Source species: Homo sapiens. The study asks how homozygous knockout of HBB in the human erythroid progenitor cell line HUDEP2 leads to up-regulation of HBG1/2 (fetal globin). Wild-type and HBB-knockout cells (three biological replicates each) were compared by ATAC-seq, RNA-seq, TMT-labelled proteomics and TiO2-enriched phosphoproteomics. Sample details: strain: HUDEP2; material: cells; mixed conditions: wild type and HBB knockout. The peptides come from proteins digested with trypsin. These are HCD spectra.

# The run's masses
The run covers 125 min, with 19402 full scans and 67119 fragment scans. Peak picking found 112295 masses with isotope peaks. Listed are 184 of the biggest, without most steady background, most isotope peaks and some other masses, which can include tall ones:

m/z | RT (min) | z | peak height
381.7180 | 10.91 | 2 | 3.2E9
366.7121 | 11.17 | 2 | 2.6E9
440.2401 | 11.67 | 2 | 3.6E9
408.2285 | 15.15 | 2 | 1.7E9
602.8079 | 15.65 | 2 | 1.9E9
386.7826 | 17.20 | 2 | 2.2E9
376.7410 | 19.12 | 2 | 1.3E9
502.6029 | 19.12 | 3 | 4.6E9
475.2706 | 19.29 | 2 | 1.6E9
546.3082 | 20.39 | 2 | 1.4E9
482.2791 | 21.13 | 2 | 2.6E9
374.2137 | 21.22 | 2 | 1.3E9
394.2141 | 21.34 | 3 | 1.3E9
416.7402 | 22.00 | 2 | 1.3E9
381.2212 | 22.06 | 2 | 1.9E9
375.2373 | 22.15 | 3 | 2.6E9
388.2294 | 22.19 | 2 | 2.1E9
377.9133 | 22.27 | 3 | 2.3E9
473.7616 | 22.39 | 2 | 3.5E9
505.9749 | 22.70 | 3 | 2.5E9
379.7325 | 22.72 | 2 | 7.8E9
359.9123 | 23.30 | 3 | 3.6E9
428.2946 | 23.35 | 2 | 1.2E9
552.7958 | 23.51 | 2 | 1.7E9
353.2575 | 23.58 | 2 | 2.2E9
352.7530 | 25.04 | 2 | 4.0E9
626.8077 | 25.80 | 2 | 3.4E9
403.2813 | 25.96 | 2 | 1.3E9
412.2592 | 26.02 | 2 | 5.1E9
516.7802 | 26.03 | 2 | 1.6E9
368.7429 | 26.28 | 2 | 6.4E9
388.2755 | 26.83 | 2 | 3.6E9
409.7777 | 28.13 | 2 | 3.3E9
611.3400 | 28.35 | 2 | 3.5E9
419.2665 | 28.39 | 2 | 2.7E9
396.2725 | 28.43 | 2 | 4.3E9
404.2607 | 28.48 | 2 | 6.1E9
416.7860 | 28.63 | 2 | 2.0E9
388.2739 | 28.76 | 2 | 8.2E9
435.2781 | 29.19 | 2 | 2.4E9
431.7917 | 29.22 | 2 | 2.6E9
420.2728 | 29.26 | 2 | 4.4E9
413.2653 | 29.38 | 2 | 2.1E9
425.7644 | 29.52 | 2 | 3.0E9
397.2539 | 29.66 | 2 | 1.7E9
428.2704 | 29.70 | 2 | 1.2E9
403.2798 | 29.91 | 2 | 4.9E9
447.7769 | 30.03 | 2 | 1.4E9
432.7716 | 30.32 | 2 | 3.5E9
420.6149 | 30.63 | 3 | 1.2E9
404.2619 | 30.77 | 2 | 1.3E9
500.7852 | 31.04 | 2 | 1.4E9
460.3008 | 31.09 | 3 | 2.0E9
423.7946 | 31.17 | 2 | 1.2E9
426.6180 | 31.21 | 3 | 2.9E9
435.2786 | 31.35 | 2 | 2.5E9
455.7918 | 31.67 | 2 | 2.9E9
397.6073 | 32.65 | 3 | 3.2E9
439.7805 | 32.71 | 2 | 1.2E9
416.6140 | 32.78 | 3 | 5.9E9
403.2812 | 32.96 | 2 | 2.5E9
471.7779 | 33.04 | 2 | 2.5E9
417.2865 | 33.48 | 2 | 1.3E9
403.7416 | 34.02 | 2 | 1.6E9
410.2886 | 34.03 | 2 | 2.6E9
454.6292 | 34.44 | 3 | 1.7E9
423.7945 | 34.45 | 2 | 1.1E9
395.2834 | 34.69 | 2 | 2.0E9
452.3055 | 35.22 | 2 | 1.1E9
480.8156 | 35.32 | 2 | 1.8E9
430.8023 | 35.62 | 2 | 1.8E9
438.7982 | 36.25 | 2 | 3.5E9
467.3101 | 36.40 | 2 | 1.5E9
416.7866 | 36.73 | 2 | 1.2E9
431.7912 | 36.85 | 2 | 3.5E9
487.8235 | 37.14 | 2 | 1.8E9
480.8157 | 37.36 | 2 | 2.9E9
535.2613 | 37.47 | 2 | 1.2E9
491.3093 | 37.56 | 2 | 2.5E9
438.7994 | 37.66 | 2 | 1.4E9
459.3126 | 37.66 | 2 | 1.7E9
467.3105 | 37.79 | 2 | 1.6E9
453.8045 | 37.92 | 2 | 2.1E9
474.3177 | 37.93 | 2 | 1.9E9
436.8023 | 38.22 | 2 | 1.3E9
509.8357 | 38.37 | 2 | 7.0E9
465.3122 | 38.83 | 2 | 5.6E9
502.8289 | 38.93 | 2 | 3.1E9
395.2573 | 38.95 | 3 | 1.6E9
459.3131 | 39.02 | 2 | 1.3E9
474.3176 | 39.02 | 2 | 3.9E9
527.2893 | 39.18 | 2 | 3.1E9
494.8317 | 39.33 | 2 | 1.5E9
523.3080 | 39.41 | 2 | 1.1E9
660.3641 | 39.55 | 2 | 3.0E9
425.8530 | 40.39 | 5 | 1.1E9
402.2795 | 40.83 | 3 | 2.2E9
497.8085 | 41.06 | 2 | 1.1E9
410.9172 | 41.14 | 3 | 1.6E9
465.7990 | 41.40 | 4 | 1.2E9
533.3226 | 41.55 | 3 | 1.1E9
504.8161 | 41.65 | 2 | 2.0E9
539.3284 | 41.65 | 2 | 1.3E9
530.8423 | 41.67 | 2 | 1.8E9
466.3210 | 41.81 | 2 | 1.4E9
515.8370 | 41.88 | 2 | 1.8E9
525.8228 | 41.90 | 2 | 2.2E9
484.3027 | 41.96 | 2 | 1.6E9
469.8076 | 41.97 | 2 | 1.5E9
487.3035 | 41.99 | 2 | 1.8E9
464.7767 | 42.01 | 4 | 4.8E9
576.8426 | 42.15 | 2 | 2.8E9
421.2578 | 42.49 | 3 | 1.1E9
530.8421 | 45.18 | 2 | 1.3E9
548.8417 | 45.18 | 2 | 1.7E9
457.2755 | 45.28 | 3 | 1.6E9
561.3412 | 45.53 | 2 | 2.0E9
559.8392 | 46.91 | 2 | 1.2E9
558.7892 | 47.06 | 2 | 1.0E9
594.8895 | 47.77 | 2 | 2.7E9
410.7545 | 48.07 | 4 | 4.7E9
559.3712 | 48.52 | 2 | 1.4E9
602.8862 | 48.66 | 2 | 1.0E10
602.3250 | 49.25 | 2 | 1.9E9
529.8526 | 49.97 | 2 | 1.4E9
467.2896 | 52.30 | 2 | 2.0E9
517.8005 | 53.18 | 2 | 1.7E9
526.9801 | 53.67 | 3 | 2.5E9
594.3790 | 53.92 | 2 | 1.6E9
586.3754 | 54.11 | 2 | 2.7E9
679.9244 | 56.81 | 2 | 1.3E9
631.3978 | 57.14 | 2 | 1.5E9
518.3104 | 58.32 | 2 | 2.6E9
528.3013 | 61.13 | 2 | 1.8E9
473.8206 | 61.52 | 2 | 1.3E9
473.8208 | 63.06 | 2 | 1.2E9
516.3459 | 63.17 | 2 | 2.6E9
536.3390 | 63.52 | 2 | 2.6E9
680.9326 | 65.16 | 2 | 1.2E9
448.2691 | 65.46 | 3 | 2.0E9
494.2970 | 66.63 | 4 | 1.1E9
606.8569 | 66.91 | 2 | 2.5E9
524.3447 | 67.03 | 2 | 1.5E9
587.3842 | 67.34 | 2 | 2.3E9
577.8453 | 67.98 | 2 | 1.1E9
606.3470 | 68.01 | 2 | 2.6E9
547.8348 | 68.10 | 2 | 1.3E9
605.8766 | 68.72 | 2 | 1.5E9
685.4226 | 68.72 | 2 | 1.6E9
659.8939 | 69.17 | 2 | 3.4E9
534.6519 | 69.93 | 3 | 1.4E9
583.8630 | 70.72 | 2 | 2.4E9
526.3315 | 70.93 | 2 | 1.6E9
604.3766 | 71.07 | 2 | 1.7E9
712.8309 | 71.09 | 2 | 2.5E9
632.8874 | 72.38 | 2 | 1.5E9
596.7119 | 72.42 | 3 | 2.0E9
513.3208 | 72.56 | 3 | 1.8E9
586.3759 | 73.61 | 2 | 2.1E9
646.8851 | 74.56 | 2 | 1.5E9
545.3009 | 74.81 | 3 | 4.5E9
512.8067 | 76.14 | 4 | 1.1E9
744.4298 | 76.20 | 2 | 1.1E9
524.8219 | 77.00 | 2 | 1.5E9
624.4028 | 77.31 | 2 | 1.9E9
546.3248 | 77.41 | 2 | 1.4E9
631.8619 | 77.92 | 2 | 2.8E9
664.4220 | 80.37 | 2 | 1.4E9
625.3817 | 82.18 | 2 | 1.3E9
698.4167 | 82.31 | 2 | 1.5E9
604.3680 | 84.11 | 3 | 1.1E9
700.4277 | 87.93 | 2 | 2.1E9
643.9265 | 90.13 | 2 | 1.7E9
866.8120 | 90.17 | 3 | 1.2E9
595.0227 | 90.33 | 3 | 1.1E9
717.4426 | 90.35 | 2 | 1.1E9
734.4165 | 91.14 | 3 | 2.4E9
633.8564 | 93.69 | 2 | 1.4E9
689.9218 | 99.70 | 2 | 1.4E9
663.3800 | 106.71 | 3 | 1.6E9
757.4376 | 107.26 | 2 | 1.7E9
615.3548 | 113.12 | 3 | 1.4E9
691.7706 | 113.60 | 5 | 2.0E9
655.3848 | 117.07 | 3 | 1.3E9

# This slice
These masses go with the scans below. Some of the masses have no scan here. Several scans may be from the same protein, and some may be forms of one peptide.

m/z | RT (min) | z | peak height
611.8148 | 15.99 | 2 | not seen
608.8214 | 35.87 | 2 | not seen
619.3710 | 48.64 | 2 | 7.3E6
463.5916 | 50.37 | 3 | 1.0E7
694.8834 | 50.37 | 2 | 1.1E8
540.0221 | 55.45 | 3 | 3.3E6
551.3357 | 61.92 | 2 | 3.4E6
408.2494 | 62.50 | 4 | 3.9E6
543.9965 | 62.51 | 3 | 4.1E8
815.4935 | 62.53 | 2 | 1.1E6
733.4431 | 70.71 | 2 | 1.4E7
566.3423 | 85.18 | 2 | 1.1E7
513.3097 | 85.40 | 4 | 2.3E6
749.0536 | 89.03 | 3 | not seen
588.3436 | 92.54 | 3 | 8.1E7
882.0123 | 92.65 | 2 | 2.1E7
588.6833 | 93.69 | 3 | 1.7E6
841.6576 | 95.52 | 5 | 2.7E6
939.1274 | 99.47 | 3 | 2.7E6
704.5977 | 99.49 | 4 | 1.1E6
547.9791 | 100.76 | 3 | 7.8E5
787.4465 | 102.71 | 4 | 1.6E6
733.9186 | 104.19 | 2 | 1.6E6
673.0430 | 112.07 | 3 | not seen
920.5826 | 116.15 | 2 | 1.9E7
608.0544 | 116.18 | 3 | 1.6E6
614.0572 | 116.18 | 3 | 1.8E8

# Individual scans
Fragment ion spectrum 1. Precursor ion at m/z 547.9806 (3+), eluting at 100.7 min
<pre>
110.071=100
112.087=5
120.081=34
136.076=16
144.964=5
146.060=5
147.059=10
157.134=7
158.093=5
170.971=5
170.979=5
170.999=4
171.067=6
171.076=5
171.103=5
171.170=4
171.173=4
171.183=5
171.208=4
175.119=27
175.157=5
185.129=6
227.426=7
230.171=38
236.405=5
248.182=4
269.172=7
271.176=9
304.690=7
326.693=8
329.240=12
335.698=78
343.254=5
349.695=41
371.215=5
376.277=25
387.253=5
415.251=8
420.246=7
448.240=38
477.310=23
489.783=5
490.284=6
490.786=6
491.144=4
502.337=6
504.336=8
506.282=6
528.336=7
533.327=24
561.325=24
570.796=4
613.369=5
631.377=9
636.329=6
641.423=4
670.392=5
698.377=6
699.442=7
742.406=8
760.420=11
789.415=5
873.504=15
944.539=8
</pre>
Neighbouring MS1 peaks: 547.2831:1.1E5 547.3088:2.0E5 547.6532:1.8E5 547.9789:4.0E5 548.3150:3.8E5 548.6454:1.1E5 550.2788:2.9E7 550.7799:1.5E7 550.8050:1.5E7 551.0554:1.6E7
Labelled peaks:
m/z 110.07: immonium H
m/z 112.09: immonium R-NH3
m/z 157.13: int(AL-CO)
m/z 158.09: y1-NH3
m/z 175.12: y1
m/z 185.13: int(AL)
m/z 230.17: tag ion
m/z 271.18: y2-NH3
m/z 349.70: b3(2+)
m/z 420.25: a1
m/z 448.24: b1
m/z 502.34: y4
m/z 506.28: b6(2+)
m/z 533.33: a2
m/z 561.33: b2
m/z 570.80: b7(2+)
m/z 613.37: y5-H2O
m/z 631.38: y5
m/z 670.39: a3
m/z 698.38: b3
m/z 742.41: y6-H2O
m/z 760.42: y6
m/z 873.50: y7
m/z 944.54: y8
Candidate peptides:
- [+229.1629]-W[+31.9898]IHALEETILR (highly likely)
Source protein: Oxysterol-binding protein-related protein 9 (OSBPL9, Q96SU4)

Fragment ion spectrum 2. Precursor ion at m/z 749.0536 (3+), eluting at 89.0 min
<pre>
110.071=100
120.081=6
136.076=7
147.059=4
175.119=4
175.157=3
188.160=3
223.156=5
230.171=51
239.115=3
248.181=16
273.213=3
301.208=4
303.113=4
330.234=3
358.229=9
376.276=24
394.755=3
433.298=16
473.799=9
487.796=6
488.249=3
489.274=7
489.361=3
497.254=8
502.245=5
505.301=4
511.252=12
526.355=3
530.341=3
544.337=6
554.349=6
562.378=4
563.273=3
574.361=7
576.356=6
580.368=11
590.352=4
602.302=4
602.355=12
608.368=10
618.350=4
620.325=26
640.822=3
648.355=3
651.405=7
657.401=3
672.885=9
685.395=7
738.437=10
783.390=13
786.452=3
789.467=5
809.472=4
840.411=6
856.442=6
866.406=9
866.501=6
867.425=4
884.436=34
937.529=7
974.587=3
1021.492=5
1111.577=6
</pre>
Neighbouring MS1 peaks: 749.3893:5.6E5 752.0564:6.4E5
Labelled peaks:
m/z 110.07: immonium H
m/z 120.08: immonium F
m/z 136.08: immonium Y
m/z 230.17: tag ion
m/z 239.12: int(TH)
m/z 303.11: int(C[+71.0371]AG)
m/z 330.23: a1
m/z 358.23: b1
m/z 376.28: y1
m/z 433.30: y2
m/z 502.25: b6-H2O(2+)
m/z 505.30: b2
m/z 511.25: b6(2+)
m/z 580.37: y3
m/z 620.33: b3
m/z 651.41: y4
m/z 738.44: y5
m/z 783.39: b4
m/z 809.47: y6
m/z 856.44: a5
m/z 866.50: y7
m/z 884.44: b5
m/z 937.53: y8
m/z 1021.49: b6
m/z 1111.58: y9
Candidate peptides:
- [+229.1629]-QFN[+0.9840]YTHIC[+71.0371]AGASAFGK[+229.1629] (highly likely)
Source protein: Electron transfer flavoprotein subunit alpha, mitochondrial (ETFA, P13804)

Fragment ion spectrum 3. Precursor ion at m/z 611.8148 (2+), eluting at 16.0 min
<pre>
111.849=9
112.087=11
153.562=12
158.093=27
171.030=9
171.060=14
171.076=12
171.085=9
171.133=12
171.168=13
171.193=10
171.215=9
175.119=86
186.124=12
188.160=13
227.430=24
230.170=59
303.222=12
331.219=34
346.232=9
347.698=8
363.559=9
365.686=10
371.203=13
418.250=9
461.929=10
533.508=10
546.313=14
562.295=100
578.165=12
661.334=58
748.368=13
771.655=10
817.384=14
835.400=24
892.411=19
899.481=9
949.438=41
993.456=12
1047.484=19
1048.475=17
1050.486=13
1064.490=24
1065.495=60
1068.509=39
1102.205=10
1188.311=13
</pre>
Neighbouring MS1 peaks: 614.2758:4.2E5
Labelled peaks:
m/z 112.09: immonium R-NH3
m/z 158.09: y1-NH3
m/z 175.12: y1
m/z 230.17: tag ion
m/z 303.22: a1
m/z 331.22: b1
m/z 371.20: y3-NH3
m/z 418.25: b2
m/z 546.31: b3
m/z 562.30: y5
m/z 661.33: b4
m/z 748.37: b5
m/z 817.38: b6-H2O
m/z 835.40: b6
m/z 892.41: y8
m/z 949.44: b7
Candidate peptides:
- [+229.1629]-TSQDSSNVR (almost certain)
Source protein: Isoform 6 of Ubiquitin carboxyl-terminal hydrolase 54 (USP54, Q70EL1-9)

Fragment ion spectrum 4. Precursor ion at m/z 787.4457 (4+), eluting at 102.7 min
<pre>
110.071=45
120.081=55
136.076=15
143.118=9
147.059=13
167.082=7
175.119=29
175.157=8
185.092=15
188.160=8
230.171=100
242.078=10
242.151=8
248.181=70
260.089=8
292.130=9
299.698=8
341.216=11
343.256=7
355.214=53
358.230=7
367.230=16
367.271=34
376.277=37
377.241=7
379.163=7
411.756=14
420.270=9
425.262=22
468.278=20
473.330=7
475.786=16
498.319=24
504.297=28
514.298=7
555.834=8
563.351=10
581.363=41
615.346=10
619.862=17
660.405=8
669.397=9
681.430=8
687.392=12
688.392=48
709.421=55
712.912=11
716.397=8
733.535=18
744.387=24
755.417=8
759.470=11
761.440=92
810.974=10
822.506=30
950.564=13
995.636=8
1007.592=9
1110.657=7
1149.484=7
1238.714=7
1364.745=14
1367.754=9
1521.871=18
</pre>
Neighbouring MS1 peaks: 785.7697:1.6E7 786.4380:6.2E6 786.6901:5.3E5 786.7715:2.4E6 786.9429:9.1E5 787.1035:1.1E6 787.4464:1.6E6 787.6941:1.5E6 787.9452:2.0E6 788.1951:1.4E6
Labelled peaks:
m/z 110.07: immonium H
m/z 120.08: immonium F
m/z 167.08: int(PS-H2O)
m/z 185.09: int(PS)
m/z 230.17: tag ion
m/z 242.08: int(DSG-H2O)
m/z 242.15: int(LQ)
m/z 260.09: int(DSG)
m/z 292.13: int(SGF)
m/z 355.21: b4(2+)
m/z 367.23: b1
m/z 367.27: y2(2+)
m/z 376.28: y1
m/z 411.76: b5(2+)
m/z 468.28: b2
m/z 475.79: b6(2+)
m/z 498.32: y4(2+)
m/z 504.30: b7(2+)
m/z 555.83: y5(2+)
m/z 563.35: b3-H2O
m/z 581.36: b3
m/z 619.86: y6(2+)
m/z 669.40: y7(2+)
m/z 681.43: a4
m/z 709.42: b4
m/z 712.91: y8(2+)
m/z 733.54: y2
m/z 761.44: y9(2+)
m/z 810.97: y10(2+)
m/z 822.51: b5
m/z 950.56: b6
m/z 995.64: y4
m/z 1007.59: b7
m/z 1110.66: y5
m/z 1238.71: y6
m/z 1521.87: y9
Candidate peptides:
- [+229.1629]-HTLQLQGLDSGFVPSVQDFDK[+229.1629]K[+229.1629] (almost certain)
Source protein: Oxysterol-binding protein-related protein 9 (OSBPL9, Q96SU4)

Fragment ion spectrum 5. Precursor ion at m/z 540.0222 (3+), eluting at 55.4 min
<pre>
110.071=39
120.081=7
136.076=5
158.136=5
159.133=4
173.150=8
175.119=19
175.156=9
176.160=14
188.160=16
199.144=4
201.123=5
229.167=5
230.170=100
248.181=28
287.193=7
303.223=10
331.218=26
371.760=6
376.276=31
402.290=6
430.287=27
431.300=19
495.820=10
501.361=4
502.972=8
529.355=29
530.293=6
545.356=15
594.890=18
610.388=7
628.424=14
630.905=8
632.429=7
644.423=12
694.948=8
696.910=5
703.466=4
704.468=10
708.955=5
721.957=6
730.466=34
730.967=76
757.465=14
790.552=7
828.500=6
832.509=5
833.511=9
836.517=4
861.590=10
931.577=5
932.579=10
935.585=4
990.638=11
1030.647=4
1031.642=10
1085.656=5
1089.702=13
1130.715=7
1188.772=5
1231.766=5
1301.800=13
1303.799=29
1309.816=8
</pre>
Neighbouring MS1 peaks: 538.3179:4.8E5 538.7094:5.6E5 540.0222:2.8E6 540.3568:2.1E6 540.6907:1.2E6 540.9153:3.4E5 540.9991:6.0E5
Labelled peaks:
m/z 230.17: tag ion
m/z 303.22: a1
m/z 331.22: b1
m/z 376.28: y1
m/z 402.29: a2
m/z 430.29: b2
m/z 431.30: y4(2+)
m/z 495.82: y5(2+)
m/z 501.36: a3
m/z 529.36: b3
m/z 545.36: y6(2+)
m/z 594.89: y7(2+)
m/z 628.42: b4
m/z 644.42: y8(2+)
m/z 757.47: b5
m/z 790.55: y3
m/z 828.50: b6
m/z 861.59: y4
m/z 990.64: y5
m/z 1089.70: y6
m/z 1188.77: y7
Candidate peptides:
- [+229.1629]-TVVVEAGK[+229.1629]K[+229.1629] (almost certain)
Source protein: TOX high mobility group box family member 4 (TOX4, O94842)

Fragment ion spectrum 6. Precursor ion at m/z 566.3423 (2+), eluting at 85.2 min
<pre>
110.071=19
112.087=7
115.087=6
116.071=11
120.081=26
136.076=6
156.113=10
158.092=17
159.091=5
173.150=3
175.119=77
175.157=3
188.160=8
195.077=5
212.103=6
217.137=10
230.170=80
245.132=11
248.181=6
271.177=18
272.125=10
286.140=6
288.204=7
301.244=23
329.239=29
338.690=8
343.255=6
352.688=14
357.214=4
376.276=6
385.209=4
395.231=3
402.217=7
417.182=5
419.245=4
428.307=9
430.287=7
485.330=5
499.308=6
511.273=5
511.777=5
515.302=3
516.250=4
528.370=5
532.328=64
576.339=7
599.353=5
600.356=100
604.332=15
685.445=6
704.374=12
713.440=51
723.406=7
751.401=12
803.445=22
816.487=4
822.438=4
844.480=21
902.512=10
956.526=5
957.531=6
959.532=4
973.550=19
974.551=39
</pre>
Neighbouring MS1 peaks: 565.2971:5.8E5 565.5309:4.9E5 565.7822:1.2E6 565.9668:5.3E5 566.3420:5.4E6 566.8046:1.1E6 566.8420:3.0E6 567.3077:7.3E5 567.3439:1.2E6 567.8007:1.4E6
Labelled peaks:
m/z 112.09: immonium R-NH3
m/z 158.09: y1-NH3
m/z 175.12: y1
m/z 217.14: int(LM-CO)
m/z 230.17: tag ion
m/z 245.13: int(LM)
m/z 271.18: y2-NH3
m/z 272.13: int(VGD)
m/z 286.14: int(GDL)
m/z 288.20: y2
m/z 301.24: a1
m/z 329.24: b1
m/z 352.69: y6(2+)
m/z 385.21: int(VGDL)
m/z 402.22: y3-NH3
m/z 417.18: int(GDLM)
m/z 419.25: y3
m/z 428.31: b2
m/z 485.33: b3
m/z 515.30: y4-NH3
m/z 532.33: y4
m/z 600.36: b4
m/z 685.45: a5
m/z 704.37: y6
m/z 713.44: b5
m/z 803.45: y7
m/z 816.49: a6
m/z 844.48: b6
Candidate peptides:
- [+229.1629]-VVGDLMLR (almost certain)
Source protein: FHF complex subunit HOOK interacting protein 2A (FHIP2A, Q5W0V3)

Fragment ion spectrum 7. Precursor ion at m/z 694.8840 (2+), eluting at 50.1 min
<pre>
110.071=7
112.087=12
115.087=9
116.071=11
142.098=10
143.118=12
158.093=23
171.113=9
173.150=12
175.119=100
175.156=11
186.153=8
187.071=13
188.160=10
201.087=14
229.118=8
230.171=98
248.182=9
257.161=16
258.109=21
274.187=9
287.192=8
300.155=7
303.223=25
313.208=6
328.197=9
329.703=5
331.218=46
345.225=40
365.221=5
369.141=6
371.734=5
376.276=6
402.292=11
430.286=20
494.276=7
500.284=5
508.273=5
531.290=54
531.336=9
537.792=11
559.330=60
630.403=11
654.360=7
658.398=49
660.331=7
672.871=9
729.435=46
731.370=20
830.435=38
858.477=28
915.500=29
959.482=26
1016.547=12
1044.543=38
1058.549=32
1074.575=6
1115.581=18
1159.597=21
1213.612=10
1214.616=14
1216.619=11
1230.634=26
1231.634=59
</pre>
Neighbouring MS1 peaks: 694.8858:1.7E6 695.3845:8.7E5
Labelled peaks:
m/z 112.09: immonium R-NH3
m/z 143.12: int(VA-CO)
m/z 158.09: y1-NH3
m/z 171.11: int(VA)
m/z 175.12: y1
m/z 187.07: int(EG)
m/z 201.09: int(AE)
m/z 229.12: int(VE)
m/z 230.17: tag ion
m/z 257.16: y2-NH3
m/z 258.11: int(AEG)
m/z 274.19: y2
m/z 300.16: int(EVA)
m/z 303.22: a1
m/z 328.20: y3-NH3
m/z 331.22: b1
m/z 345.23: y3
m/z 402.29: a2
m/z 430.29: b2
m/z 531.29: y5
m/z 531.34: a3
m/z 559.33: b3
m/z 630.40: a4
m/z 658.40: b4
m/z 660.33: y6
m/z 729.44: b5
m/z 731.37: y7
m/z 830.44: y8
m/z 858.48: b6
m/z 915.50: b7
m/z 959.48: y9
m/z 1016.55: a8
m/z 1044.54: b8
m/z 1058.55: y10
m/z 1115.58: b9
Candidate peptides:
- [+229.1629]-TVEVAEGEAVR (almost certain)
Source protein: Protein LYRIC (MTDH, Q86UE4)

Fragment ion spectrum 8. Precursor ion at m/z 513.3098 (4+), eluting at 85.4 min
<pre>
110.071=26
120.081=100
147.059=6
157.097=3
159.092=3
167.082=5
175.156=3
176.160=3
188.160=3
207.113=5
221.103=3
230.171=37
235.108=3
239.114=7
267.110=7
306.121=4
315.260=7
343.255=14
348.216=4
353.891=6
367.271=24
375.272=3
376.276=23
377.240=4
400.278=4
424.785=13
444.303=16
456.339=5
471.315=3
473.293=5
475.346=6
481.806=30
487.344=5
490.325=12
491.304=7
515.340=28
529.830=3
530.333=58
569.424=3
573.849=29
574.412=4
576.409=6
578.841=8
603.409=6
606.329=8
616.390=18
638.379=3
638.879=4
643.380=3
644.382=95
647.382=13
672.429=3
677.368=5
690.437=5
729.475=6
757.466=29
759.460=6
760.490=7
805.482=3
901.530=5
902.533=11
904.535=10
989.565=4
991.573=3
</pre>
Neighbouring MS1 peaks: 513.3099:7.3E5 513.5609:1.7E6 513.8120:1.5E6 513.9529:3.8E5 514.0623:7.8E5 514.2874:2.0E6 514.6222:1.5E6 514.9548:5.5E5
Labelled peaks:
m/z 120.08: immonium F
m/z 207.11: int(FS-CO)
m/z 230.17: tag ion
m/z 235.11: int(FS)
m/z 315.26: a1
m/z 343.26: b1
m/z 353.89: y5(3+)
m/z 367.27: y2(2+)
m/z 376.28: y1
m/z 424.79: y3(2+)
m/z 444.30: b2
m/z 473.29: y4-NH3(2+)
m/z 481.81: y4(2+)
m/z 487.34: a3
m/z 515.34: b3
m/z 530.33: y5(2+)
m/z 573.85: y6(2+)
m/z 616.39: a4
m/z 638.38: y7-H2O(2+)
m/z 638.88: y7-H2O(2+) M+1
m/z 644.38: b4
m/z 647.38: y7(2+)
m/z 729.48: a5
m/z 757.47: b5
m/z 904.54: b6
m/z 991.57: b7
Candidate peptides:
- [+229.1629]-ITAEIFSPNDK[+229.1629]K[+229.1629] (almost certain)
Source protein: Oxysterol-binding protein-related protein 9 (OSBPL9, Q96SU4)

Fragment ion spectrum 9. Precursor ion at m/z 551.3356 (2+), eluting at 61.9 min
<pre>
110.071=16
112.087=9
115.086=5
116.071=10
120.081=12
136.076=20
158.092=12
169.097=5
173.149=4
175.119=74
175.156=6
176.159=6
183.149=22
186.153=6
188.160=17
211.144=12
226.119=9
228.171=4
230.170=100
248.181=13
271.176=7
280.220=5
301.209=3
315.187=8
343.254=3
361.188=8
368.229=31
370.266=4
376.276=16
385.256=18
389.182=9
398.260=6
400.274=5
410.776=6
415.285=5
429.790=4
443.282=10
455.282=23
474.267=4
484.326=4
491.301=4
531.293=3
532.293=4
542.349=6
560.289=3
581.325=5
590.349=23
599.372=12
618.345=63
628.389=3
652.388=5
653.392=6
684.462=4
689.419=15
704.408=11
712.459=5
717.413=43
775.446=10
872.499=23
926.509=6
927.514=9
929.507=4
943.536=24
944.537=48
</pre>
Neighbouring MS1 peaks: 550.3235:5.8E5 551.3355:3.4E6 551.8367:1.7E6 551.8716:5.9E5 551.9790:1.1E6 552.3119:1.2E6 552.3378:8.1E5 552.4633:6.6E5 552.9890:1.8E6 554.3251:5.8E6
Labelled peaks:
m/z 112.09: immonium R-NH3
m/z 136.08: immonium Y
m/z 158.09: y1-NH3
m/z 175.12: y1
m/z 230.17: tag ion
m/z 271.18: y2-NH3
m/z 368.23: y3-NH3
m/z 370.27: a2
m/z 385.26: y3
m/z 398.26: b2
m/z 455.28: b3
m/z 484.33: y4
m/z 590.35: a4
m/z 618.35: b4
m/z 689.42: a5
m/z 704.41: y6
m/z 717.41: b5
m/z 775.45: y7
Candidate peptides:
- [+229.1629]-PAGYVPIR (almost certain)
Source protein: Splicing factor 3B subunit 1 (SF3B1, O75533)

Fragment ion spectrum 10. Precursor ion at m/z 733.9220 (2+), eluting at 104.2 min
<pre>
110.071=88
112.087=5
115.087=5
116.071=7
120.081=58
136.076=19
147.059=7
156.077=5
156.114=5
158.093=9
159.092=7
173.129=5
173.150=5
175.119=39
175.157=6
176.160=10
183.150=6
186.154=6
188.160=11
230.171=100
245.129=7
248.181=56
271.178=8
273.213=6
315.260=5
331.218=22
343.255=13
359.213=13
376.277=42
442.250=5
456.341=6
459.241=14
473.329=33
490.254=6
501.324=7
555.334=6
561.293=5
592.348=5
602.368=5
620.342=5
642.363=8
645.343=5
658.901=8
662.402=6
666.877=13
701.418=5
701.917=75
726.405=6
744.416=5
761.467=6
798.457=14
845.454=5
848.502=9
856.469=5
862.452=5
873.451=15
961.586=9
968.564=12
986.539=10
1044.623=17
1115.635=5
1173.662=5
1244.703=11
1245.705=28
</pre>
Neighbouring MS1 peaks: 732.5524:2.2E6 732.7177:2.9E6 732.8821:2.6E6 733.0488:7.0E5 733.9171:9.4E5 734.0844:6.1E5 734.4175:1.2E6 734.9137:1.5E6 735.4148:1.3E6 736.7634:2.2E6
Labelled peaks:
m/z 112.09: immonium R-NH3
m/z 120.08: immonium F
m/z 158.09: y1-NH3
m/z 175.12: y1
m/z 230.17: tag ion
m/z 271.18: y2-NH3
m/z 331.22: a1
m/z 359.21: b1
m/z 442.25: b2-CH4SO
m/z 555.33: b3-CH4SO
m/z 642.36: b4-CH4SO
m/z 662.40: y6
m/z 701.92: p-CH4SO(2+)
m/z 761.47: y7
m/z 798.46: b6-CH4SO
m/z 848.50: y8
m/z 862.45: b6
m/z 961.59: y9
m/z 968.56: b8-CH4SO
m/z 1044.62: y10-CH4SO
m/z 1115.64: b9-CH4SO
Candidate peptides:
- [+229.1629]-EM[+15.9949]LSVGLGFLR (highly likely)
Source protein: Protein LYRIC (MTDH, Q86UE4)

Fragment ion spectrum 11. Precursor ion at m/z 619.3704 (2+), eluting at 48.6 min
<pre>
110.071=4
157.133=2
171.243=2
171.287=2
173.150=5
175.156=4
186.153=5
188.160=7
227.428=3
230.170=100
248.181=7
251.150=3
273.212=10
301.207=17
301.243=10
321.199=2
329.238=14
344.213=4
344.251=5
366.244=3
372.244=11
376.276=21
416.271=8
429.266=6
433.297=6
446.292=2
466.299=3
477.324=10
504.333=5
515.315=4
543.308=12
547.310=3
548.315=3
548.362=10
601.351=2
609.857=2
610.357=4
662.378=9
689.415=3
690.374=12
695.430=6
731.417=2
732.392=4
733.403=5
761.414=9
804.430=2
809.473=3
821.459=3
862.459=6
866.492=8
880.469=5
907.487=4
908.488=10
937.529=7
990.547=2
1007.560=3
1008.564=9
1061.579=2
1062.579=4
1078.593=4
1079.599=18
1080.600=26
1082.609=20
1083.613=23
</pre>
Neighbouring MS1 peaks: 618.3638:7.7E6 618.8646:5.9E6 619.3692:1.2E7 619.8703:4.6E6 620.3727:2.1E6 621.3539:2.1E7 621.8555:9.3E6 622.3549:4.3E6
Labelled peaks:
m/z 230.17: tag ion
m/z 273.21: a1
m/z 301.21: b1
m/z 344.25: a2
m/z 372.24: b2
m/z 376.28: y1
m/z 429.27: b3
m/z 477.32: y2
m/z 515.32: a4
m/z 543.31: b4
m/z 548.36: y3
m/z 610.36: p-H2O(2+)
m/z 662.38: a5
m/z 690.37: b5
m/z 695.43: y4
m/z 761.41: b6
m/z 809.47: y5
m/z 862.46: b7
m/z 866.49: y6
m/z 937.53: y7
Candidate peptides:
- [+229.1629]-AAGNFATK[+229.1629] (almost certain)
Source protein: Afadin (AFDN, P55196)

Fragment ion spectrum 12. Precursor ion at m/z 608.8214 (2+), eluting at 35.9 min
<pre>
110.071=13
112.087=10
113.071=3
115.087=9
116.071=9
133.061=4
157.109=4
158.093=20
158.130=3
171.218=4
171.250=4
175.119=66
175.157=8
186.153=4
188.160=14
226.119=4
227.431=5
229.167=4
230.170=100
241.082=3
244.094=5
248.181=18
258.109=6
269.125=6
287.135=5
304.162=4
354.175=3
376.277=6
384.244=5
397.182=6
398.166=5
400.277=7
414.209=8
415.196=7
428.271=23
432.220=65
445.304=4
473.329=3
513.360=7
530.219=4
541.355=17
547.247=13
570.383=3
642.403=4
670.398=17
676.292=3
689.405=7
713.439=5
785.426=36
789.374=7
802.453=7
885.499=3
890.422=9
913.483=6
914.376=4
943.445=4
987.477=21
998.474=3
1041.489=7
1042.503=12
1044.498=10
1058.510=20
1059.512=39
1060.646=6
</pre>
Labelled peaks:
m/z 112.09: immonium R-NH3
m/z 157.11: y1-H2O
m/z 158.09: y1-NH3
m/z 175.12: y1
m/z 230.17: tag ion
m/z 244.09: int(DQ)
m/z 258.11: int(QE)
m/z 287.14: y2-NH3
m/z 304.16: y2
m/z 400.28: a2
m/z 414.21: y3-H2O
m/z 415.20: y3-NH3
m/z 428.27: b2
m/z 432.22: y3
m/z 513.36: a3
m/z 530.22: y4-NH3
m/z 541.36: b3
m/z 547.25: y4
m/z 642.40: a4
m/z 670.40: b4
m/z 676.29: y5
m/z 785.43: b5
m/z 789.37: y6
m/z 890.42: y7
m/z 913.48: b6
Candidate peptides:
- [+229.1629]-PTLEDQER (almost certain)
Source protein: Splicing factor 3B subunit 1 (SF3B1, O75533)

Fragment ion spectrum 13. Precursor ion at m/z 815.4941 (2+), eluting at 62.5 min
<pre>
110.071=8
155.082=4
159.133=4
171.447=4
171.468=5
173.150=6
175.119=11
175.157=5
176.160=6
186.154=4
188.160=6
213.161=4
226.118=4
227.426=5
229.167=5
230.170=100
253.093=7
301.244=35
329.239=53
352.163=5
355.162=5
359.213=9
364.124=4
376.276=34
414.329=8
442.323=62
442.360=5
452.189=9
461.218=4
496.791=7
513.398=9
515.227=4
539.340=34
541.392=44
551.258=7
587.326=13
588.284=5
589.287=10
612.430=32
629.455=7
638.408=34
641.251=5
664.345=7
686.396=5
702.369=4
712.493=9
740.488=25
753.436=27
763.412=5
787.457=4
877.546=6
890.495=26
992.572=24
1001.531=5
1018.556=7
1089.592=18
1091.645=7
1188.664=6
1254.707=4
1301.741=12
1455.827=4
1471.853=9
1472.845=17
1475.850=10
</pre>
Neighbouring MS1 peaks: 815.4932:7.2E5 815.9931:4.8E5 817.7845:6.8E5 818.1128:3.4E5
Labelled peaks:
m/z 110.07: immonium H
m/z 213.16: int(LV)
m/z 230.17: tag ion
m/z 253.09: int(HD)
m/z 301.24: a1
m/z 329.24: b1
m/z 352.16: int(HDV)
m/z 376.28: y1
m/z 414.33: a2
m/z 442.32: b2
m/z 452.19: int(AQHD)
m/z 496.79: b7(2+)
m/z 513.40: a3
m/z 515.23: int(HDVY)
m/z 539.34: y2
m/z 541.39: b3
m/z 612.43: b4
m/z 638.41: y3
m/z 712.49: a5
m/z 740.49: b5
m/z 753.44: y4
m/z 877.55: b6
m/z 890.50: y5
m/z 992.57: b7
m/z 1001.53: y6-NH3
m/z 1018.56: y6
m/z 1089.59: y7
m/z 1091.65: b8
m/z 1188.66: y8
m/z 1254.71: b9
m/z 1301.74: y9
Candidate peptides:
- [+229.1629]-VLVAQHDVYK[+229.1629] (almost certain)
Source protein: Electron transfer flavoprotein subunit alpha, mitochondrial (ETFA, P13804)

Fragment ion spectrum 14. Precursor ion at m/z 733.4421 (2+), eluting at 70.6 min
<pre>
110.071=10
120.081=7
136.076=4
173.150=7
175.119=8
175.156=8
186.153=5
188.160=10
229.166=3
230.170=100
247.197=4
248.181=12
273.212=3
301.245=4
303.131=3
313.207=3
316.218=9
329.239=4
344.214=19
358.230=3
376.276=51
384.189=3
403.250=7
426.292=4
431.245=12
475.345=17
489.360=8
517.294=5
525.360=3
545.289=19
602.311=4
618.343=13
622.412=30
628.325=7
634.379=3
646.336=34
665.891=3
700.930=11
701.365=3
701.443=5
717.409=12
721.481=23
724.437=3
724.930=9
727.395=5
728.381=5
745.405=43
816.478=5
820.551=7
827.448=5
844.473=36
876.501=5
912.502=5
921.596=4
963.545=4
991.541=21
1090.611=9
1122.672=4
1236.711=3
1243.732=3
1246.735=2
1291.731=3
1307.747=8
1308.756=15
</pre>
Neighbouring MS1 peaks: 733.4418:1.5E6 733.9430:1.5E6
Labelled peaks:
m/z 120.08: immonium F
m/z 230.17: tag ion
m/z 303.13: int(SNT)
m/z 316.22: a1
m/z 344.21: b1
m/z 376.28: y1
m/z 403.25: a2
m/z 431.25: b2
m/z 475.35: y2
m/z 517.29: a3
m/z 545.29: b3
m/z 618.34: a4
m/z 622.41: y3
m/z 628.33: b4-H2O
m/z 646.34: b4
m/z 717.41: a5
m/z 721.48: y4
m/z 724.44: p-H2O(2+)
m/z 724.93: p-NH3(2+)
m/z 727.40: b5-H2O
m/z 728.38: b5-NH3
m/z 745.41: b5
m/z 816.48: a6
m/z 820.55: y5
m/z 827.45: b6-NH3
m/z 844.47: b6
m/z 921.60: y6
m/z 963.55: a7
m/z 991.54: b7
m/z 1090.61: b8
m/z 1122.67: y8
Candidate peptides:
- [+229.1629]-NSNTVVFVK[+229.1629] (almost certain)
Source protein: TOX high mobility group box family member 4 (TOX4, O94842)

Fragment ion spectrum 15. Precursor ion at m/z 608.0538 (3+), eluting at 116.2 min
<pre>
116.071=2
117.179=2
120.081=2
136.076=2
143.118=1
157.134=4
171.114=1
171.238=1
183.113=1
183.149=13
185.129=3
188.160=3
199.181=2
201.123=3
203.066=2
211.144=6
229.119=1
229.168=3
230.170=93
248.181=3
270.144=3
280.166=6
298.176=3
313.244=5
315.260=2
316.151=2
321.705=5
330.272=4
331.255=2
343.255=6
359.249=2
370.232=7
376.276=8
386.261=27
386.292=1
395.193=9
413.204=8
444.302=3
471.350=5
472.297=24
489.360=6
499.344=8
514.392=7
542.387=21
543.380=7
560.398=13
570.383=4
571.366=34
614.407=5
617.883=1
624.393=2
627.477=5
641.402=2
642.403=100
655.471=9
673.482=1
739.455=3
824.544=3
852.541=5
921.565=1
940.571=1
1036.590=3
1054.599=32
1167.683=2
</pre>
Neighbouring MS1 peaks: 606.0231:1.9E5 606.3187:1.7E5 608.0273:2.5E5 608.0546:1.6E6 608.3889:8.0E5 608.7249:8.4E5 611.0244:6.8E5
Labelled peaks: none made
Candidate peptides: no peptide assigned

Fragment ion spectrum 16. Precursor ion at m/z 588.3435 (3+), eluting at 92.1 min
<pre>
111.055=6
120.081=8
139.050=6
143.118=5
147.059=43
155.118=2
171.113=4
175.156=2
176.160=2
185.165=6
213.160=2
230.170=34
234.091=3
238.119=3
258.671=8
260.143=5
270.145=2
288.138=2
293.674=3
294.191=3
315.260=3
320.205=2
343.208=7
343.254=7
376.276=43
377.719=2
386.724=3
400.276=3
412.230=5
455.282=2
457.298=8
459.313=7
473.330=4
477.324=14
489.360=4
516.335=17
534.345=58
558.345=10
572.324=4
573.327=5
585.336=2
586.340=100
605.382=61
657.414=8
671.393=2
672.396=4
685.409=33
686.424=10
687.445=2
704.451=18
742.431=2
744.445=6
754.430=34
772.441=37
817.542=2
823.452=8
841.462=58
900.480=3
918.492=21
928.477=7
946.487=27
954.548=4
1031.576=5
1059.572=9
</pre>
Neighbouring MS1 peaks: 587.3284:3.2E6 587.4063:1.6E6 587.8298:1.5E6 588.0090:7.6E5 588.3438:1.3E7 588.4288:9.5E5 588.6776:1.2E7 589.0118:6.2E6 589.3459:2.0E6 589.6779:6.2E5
Labelled peaks:
m/z 143.12: int(VA-CO)
m/z 171.11: int(VA)
m/z 185.17: int(LV-CO)
m/z 213.16: int(LV)
m/z 230.17: tag ion
m/z 258.67: y3-H2O(2+)
m/z 260.14: int(C[+71.0371]L-CO)
m/z 288.14: int(C[+71.0371]L)
m/z 294.19: y4-H2O(2+)
m/z 315.26: a1
m/z 343.25: b1
m/z 376.28: y1
m/z 400.28: b2
m/z 457.30: b3
m/z 459.31: y2-H2O
m/z 477.32: y2
m/z 516.34: y3-H2O
m/z 534.35: y3
m/z 558.35: a4
m/z 586.34: b4
m/z 605.38: y4
m/z 657.41: a5
m/z 685.41: b5
m/z 704.45: y5
m/z 744.45: a6
m/z 754.43: b6-H2O
m/z 772.44: b6
m/z 817.54: y6
m/z 918.49: a7
m/z 928.48: b7-H2O
m/z 946.49: b7
m/z 1031.58: a8
m/z 1059.57: b8
Candidate peptides:
- [+229.1629]-LGGEVSC[+71.0371]LVAGTK[+229.1629] (highly likely)
Source protein: Electron transfer flavoprotein subunit alpha, mitochondrial (ETFA, P13804)

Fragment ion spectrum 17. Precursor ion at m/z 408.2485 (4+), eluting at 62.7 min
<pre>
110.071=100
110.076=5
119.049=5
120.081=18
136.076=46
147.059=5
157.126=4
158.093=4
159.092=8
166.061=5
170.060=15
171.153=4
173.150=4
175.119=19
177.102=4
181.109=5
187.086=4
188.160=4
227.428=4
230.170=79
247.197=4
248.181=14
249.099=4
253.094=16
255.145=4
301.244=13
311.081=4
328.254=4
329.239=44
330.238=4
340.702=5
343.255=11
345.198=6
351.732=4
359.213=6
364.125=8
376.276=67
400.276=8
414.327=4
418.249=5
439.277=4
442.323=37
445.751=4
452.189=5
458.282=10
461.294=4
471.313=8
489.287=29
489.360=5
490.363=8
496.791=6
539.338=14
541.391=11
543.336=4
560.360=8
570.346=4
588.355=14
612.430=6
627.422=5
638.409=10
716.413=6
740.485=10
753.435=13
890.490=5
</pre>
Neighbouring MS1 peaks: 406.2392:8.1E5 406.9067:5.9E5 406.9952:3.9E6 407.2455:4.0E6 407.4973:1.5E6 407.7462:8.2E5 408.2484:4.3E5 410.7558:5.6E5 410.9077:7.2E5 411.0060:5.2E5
Same neutral mass as scan 13, in a different charge state and at about the same time. Shared peaks include scan 13's b4, b5, b7(2+), y1, y2, y3, y4 and y5.
Labelled peaks:
m/z 110.07: immonium H
m/z 136.08: immonium Y
m/z 230.17: tag ion
m/z 253.09: int(HD)
m/z 301.24: a1
m/z 329.24: b1
m/z 376.28: y1
m/z 414.33: a2
m/z 439.28: b6(2+)
m/z 442.32: b2
m/z 445.75: y5(2+)
m/z 452.19: int(AQHD)
m/z 496.79: b7(2+)
m/z 539.34: y2
m/z 541.39: b3
m/z 612.43: b4
m/z 638.41: y3
m/z 740.49: b5
m/z 753.44: y4
m/z 890.49: y5
Candidate peptides:
- [+229.1629]-VLVAQHDVYK[+229.1629] (almost certain)
Source protein: Electron transfer flavoprotein subunit alpha, mitochondrial (ETFA, P13804)

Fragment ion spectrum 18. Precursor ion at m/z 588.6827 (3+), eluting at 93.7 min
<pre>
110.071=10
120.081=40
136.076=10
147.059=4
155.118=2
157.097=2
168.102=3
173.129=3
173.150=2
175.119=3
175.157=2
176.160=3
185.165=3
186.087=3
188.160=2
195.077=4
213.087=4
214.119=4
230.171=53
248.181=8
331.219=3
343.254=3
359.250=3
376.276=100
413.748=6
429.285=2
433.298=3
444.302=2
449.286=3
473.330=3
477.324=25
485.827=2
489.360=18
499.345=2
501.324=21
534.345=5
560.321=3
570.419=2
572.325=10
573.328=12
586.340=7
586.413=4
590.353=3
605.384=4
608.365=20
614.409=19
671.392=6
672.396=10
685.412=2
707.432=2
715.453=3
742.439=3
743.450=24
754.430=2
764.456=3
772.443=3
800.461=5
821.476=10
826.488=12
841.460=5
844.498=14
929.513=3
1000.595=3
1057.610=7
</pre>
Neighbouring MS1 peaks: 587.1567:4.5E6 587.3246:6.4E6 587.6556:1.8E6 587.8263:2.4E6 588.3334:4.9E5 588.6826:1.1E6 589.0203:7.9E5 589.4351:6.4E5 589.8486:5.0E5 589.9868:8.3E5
Labelled peaks:
m/z 230.17: tag ion
m/z 343.25: b1
m/z 359.25: y1-NH3
m/z 376.28: y1
m/z 477.32: y2
m/z 534.35: y3
m/z 586.34: b4
m/z 605.38: y4
m/z 685.41: b5
m/z 754.43: b6-H2O
m/z 772.44: b6
Candidate peptides:
- [+229.1629]-LGGEVSC[+71.0371]LVAGTK[+229.1629] selected as M+1 (more likely than not)
Source protein: Electron transfer flavoprotein subunit alpha, mitochondrial (ETFA, P13804), if the peptide is right

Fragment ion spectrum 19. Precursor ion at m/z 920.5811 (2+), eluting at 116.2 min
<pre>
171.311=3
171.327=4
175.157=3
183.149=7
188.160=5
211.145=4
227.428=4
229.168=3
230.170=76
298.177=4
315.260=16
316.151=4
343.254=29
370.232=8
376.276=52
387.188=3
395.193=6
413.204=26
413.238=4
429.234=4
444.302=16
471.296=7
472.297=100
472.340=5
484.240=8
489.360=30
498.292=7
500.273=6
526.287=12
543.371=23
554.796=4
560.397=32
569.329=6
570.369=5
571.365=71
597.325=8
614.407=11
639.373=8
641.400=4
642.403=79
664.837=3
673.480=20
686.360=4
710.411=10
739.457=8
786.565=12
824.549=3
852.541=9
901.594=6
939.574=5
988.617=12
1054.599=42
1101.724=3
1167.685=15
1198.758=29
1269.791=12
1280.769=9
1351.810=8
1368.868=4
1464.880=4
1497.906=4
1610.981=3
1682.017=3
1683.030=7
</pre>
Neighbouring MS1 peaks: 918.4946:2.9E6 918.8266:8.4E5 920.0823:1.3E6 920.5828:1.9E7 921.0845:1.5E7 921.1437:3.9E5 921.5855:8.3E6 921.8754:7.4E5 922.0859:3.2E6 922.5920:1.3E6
Labelled peaks:
m/z 183.15: int(PI-CO)
m/z 211.15: int(PI)
m/z 230.17: tag ion
m/z 298.18: int(PIS)
m/z 315.26: a1
m/z 316.15: int(ISD)
m/z 343.25: b1
m/z 376.28: y1
m/z 413.20: int(PISD)
m/z 413.24: int(DIIA)
m/z 429.23: int(ISDI)
m/z 444.30: a2
m/z 472.30: b2
m/z 489.36: y2
m/z 526.29: int(PISDI)
m/z 543.37: a3
m/z 560.40: y3
m/z 571.37: b3
m/z 614.41: a4
m/z 639.37: int(PISDII)
m/z 642.40: b4
m/z 673.48: y4
m/z 739.46: b5
m/z 786.57: y5
m/z 824.55: a6
m/z 852.54: b6
m/z 901.59: y6
m/z 939.57: b7
m/z 988.62: y7
m/z 1054.60: b8
m/z 1167.69: b9
m/z 1198.76: y9
m/z 1269.79: y10
m/z 1280.77: b10
m/z 1351.81: b11
m/z 1368.87: y11
m/z 1464.88: b12
m/z 1497.91: y12
Candidate peptides:
- [+229.1629]-LEVAPISDIIAIK[+229.1629] (almost certain)
Source protein: Electron transfer flavoprotein subunit alpha, mitochondrial (ETFA, P13804)

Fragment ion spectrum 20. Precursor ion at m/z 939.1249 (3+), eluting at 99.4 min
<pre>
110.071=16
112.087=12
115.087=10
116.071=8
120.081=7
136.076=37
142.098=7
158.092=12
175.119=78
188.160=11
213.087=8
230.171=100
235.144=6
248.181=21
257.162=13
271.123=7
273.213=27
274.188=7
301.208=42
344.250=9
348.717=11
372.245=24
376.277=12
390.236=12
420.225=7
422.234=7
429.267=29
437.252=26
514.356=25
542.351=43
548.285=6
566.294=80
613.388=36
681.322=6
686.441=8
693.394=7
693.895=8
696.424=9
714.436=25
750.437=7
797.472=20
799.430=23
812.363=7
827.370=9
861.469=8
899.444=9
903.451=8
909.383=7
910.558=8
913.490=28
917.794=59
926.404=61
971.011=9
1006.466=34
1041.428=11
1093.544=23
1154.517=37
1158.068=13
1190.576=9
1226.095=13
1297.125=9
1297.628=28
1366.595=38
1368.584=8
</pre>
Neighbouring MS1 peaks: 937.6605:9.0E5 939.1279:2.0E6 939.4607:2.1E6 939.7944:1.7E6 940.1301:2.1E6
Labelled peaks:
m/z 112.09: immonium R-NH3
m/z 136.08: immonium Y
m/z 158.09: y1-NH3
m/z 175.12: y1
m/z 213.09: int(PD)
m/z 230.17: tag ion
m/z 257.16: y2-NH3
m/z 273.21: a1
m/z 274.19: y2
m/z 301.21: b1
m/z 344.25: a2
m/z 372.25: b2
m/z 420.23: y3-NH3
m/z 429.27: b3
m/z 437.25: y3
m/z 514.36: a4
m/z 542.35: b4
m/z 548.29: y4-H2O
m/z 566.29: y4
m/z 613.39: b5
m/z 681.32: y5
m/z 686.44: a6
m/z 696.42: b6-H2O
m/z 714.44: b6
m/z 797.47: b7-CH4SO
m/z 812.36: y6
m/z 827.37: y13(2+)
m/z 861.47: b7
m/z 909.38: y7-NH3
m/z 910.56: b8-CH4SO
m/z 917.79: p-CH4SO(3+)
m/z 926.40: y7
m/z 1041.43: y8
m/z 1154.52: y9
m/z 1366.60: y11
Candidate peptides:
- [+229.1629]-AAGLATM[+15.9949]ISTMRPDIDNMDEYVR (almost certain)
Source protein: Splicing factor 3B subunit 1 (SF3B1, O75533)

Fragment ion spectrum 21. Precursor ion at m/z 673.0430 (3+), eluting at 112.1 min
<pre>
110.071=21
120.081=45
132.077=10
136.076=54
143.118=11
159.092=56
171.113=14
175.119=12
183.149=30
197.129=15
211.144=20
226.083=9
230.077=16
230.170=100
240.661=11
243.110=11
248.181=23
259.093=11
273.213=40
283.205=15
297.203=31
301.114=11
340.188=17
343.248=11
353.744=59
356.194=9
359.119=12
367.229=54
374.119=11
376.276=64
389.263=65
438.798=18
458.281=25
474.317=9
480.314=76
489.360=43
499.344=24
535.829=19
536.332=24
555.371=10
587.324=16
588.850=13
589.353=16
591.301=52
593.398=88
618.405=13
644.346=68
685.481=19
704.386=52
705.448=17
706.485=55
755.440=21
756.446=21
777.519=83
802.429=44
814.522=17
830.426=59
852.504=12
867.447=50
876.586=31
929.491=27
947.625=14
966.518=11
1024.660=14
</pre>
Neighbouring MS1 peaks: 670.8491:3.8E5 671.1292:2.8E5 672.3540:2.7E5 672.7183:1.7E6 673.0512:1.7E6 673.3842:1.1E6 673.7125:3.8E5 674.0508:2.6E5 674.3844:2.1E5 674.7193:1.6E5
Labelled peaks:
m/z 120.08: immonium F
m/z 136.08: immonium Y
m/z 230.17: tag ion
m/z 376.28: y1
m/z 489.36: y2
m/z 591.30: b3
m/z 618.41: y3
m/z 704.39: b4
m/z 852.50: y5
m/z 867.45: b5
m/z 966.52: b6
Candidate peptides:
- [+229.1629]-TMEIYVAQFSEIK[+229.1629] (almost certain)
Source protein: Bridging integrator 2 (BIN2, Q9UBW5)

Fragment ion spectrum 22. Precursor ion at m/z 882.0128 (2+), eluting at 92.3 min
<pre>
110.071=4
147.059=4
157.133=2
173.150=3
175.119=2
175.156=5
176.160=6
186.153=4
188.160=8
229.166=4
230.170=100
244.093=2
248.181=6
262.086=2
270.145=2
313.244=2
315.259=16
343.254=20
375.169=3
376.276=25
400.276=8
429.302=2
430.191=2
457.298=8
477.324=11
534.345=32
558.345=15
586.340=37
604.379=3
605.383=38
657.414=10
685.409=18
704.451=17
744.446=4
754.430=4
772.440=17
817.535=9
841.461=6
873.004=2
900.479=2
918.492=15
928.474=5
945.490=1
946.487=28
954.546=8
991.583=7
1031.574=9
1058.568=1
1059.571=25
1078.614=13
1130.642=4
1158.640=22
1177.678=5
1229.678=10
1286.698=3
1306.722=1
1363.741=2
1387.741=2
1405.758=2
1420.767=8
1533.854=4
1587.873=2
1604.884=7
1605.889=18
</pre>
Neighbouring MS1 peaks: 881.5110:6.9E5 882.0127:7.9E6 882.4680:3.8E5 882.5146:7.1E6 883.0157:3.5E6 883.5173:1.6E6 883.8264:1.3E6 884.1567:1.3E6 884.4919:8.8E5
Same neutral mass as scan 16, in a different charge state and at about the same time. The peaks in common include that scan's b7, b8, y1, y2, y3, y4, y5 and y6.
Labelled peaks:
m/z 230.17: tag ion
m/z 244.09: int(GGE)
m/z 262.09: int(SC[+71.0371])
m/z 315.26: a1
m/z 343.25: b1
m/z 375.17: int(SC[+71.0371]L)
m/z 376.28: y1
m/z 400.28: b2
m/z 429.30: a3
m/z 457.30: b3
m/z 477.32: y2
m/z 534.35: y3
m/z 558.35: a4
m/z 586.34: b4
m/z 605.38: y4
m/z 657.41: a5
m/z 685.41: b5
m/z 704.45: y5
m/z 744.45: a6
m/z 754.43: b6-H2O
m/z 772.44: b6
m/z 817.54: y6
m/z 873.00: p-H2O(2+)
m/z 918.49: a7
m/z 928.47: b7-H2O
m/z 946.49: b7
m/z 991.58: y7
m/z 1031.57: a8
m/z 1059.57: b8
m/z 1078.61: y8
m/z 1130.64: a9
m/z 1158.64: b9
m/z 1177.68: y9
m/z 1229.68: b10
m/z 1286.70: b11
m/z 1306.72: y10
m/z 1363.74: y11
m/z 1387.74: b12
m/z 1420.77: y12
Candidate peptides:
- [+229.1629]-LGGEVSC[+71.0371]LVAGTK[+229.1629] (highly likely)
Source protein: Electron transfer flavoprotein subunit alpha, mitochondrial (ETFA, P13804)

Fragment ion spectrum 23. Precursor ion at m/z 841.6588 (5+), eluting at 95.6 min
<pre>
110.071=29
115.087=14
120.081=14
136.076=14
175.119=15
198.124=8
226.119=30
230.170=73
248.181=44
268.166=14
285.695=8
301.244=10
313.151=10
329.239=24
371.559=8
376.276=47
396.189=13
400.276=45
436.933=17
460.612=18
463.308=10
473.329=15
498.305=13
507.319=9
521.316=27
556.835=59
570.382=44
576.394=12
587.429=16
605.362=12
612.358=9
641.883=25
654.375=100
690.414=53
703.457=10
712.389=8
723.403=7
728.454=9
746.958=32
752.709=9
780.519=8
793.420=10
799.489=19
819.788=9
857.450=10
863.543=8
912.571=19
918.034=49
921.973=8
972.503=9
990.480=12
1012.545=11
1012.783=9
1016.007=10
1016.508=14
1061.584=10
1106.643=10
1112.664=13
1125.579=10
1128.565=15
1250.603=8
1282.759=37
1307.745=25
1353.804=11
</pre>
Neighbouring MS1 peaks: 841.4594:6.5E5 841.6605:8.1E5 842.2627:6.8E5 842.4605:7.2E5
Labelled peaks:
m/z 110.07: immonium H
m/z 120.08: immonium F
m/z 136.08: immonium Y
m/z 198.12: int(PQ-CO)
m/z 226.12: int(PQ)
m/z 230.17: tag ion
m/z 268.17: int(APV)
m/z 285.70: y3(2+)
m/z 313.15: int(PQS)
m/z 371.56: b6(3+)
m/z 376.28: y1
m/z 436.93: b8(3+)
m/z 460.61: b9(3+)
m/z 473.33: y2
m/z 498.31: b10(3+)
m/z 521.32: b5(2+)
m/z 556.84: b6(2+)
m/z 570.38: y3
m/z 587.43: b1
m/z 605.36: b7(2+)
m/z 612.36: b13(3+)
m/z 654.38: y9(2+)
m/z 690.41: b9(2+)
m/z 746.96: b10(2+)
m/z 752.71: y17(3+)
m/z 793.42: y11(2+)
m/z 857.45: y12(2+)
m/z 863.54: y5
m/z 918.03: b13(2+)
m/z 921.97: y13(2+)
m/z 972.50: y14(2+)
m/z 1016.01: y15(2+)
m/z 1016.51: y15(2+) M+1
m/z 1112.66: b6
m/z 1128.57: y17(2+)
m/z 1307.75: y9
Candidate peptides:
- [+229.1629]-K[+229.1629]PGYHAPVALLNDIPQSTEQYDPFAEHRPPK[+229.1629] selected as M+1 (almost certain)
Source protein: Splicing factor 3B subunit 1 (SF3B1, O75533)

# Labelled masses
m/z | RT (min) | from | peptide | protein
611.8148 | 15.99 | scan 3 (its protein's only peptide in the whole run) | [+229.1629]-TSQDSSNVR | USP54 (rests on one peptide)
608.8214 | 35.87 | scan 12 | [+229.1629]-PTLEDQER | SF3B1
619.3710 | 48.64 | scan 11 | [+229.1629]-AAGNFATK[+229.1629] | AFDN
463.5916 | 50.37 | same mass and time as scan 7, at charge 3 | [+229.1629]-TVEVAEGEAVR | MTDH
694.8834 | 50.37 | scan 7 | [+229.1629]-TVEVAEGEAVR | MTDH
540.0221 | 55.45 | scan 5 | [+229.1629]-TVVVEAGK[+229.1629]K[+229.1629] | TOX4
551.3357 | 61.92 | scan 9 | [+229.1629]-PAGYVPIR | SF3B1
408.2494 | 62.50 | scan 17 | [+229.1629]-VLVAQHDVYK[+229.1629] | ETFA
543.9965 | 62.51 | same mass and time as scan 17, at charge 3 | [+229.1629]-VLVAQHDVYK[+229.1629] | ETFA
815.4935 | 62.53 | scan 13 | [+229.1629]-VLVAQHDVYK[+229.1629] | ETFA
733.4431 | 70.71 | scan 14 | [+229.1629]-NSNTVVFVK[+229.1629] | TOX4
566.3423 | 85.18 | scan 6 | [+229.1629]-VVGDLMLR | FHIP2A
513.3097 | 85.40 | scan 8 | [+229.1629]-ITAEIFSPNDK[+229.1629]K[+229.1629] | OSBPL9
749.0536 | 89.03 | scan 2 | [+229.1629]-QFN[+0.9840]YTHIC[+71.0371]AGASAFGK[+229.1629] | ETFA
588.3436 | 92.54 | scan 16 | [+229.1629]-LGGEVSC[+71.0371]LVAGTK[+229.1629] | ETFA
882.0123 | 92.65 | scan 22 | [+229.1629]-LGGEVSC[+71.0371]LVAGTK[+229.1629] | ETFA
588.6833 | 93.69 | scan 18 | [+229.1629]-LGGEVSC[+71.0371]LVAGTK[+229.1629] selected as M+1 (uncertain) | ETFA, if the peptide is right
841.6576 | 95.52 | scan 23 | [+229.1629]-K[+229.1629]PGYHAPVALLNDIPQSTEQYDPFAEHRPPK[+229.1629] selected as M+1 | SF3B1
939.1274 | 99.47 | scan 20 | [+229.1629]-AAGLATM[+15.9949]ISTMRPDIDNMDEYVR | SF3B1
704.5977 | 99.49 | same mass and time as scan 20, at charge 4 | [+229.1629]-AAGLATM[+15.9949]ISTMRPDIDNMDEYVR | SF3B1
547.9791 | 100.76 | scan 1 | [+229.1629]-W[+31.9898]IHALEETILR | OSBPL9
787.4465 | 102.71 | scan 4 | [+229.1629]-HTLQLQGLDSGFVPSVQDFDK[+229.1629]K[+229.1629] | OSBPL9
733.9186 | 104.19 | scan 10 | [+229.1629]-EM[+15.9949]LSVGLGFLR | MTDH
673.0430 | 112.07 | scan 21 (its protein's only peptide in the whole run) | [+229.1629]-TMEIYVAQFSEIK[+229.1629] | BIN2 (rests on one peptide)
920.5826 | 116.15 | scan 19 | [+229.1629]-LEVAPISDIIAIK[+229.1629] | ETFA
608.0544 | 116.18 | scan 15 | unknown | -
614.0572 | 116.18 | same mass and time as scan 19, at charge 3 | [+229.1629]-LEVAPISDIIAIK[+229.1629] | ETFA

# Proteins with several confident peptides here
- Scans 1, 4 and 8: 3 peptides of Oxysterol-binding protein-related protein 9 (OSBPL9, Q96SU4). These scans cover residues 90-122 and 605-616 of its 736 residues.
- Scans 2, 13, 16, 17, 19 and 22: 4 peptides of Electron transfer flavoprotein subunit alpha, mitochondrial (ETFA, P13804). These scans cover residues 47-59, 76-85, 102-117 and 127-139 of its 333 residues. Scan 18 may belong here too.
- Scans 5 and 14: 2 peptides of TOX high mobility group box family member 4 (TOX4, O94842). These scans cover residues 200-208 and 613-621 of its 621 residues.
- Scans 7 and 10: 2 peptides of Protein LYRIC (MTDH, Q86UE4). These scans cover residues 23-33 and 132-142 of its 582 residues.
- Scans 9, 12, 20 and 23: 4 peptides of Splicing factor 3B subunit 1 (SF3B1, O75533). These scans cover residues 81-111, 418-425, 542-549 and 603-625 of its 1304 residues.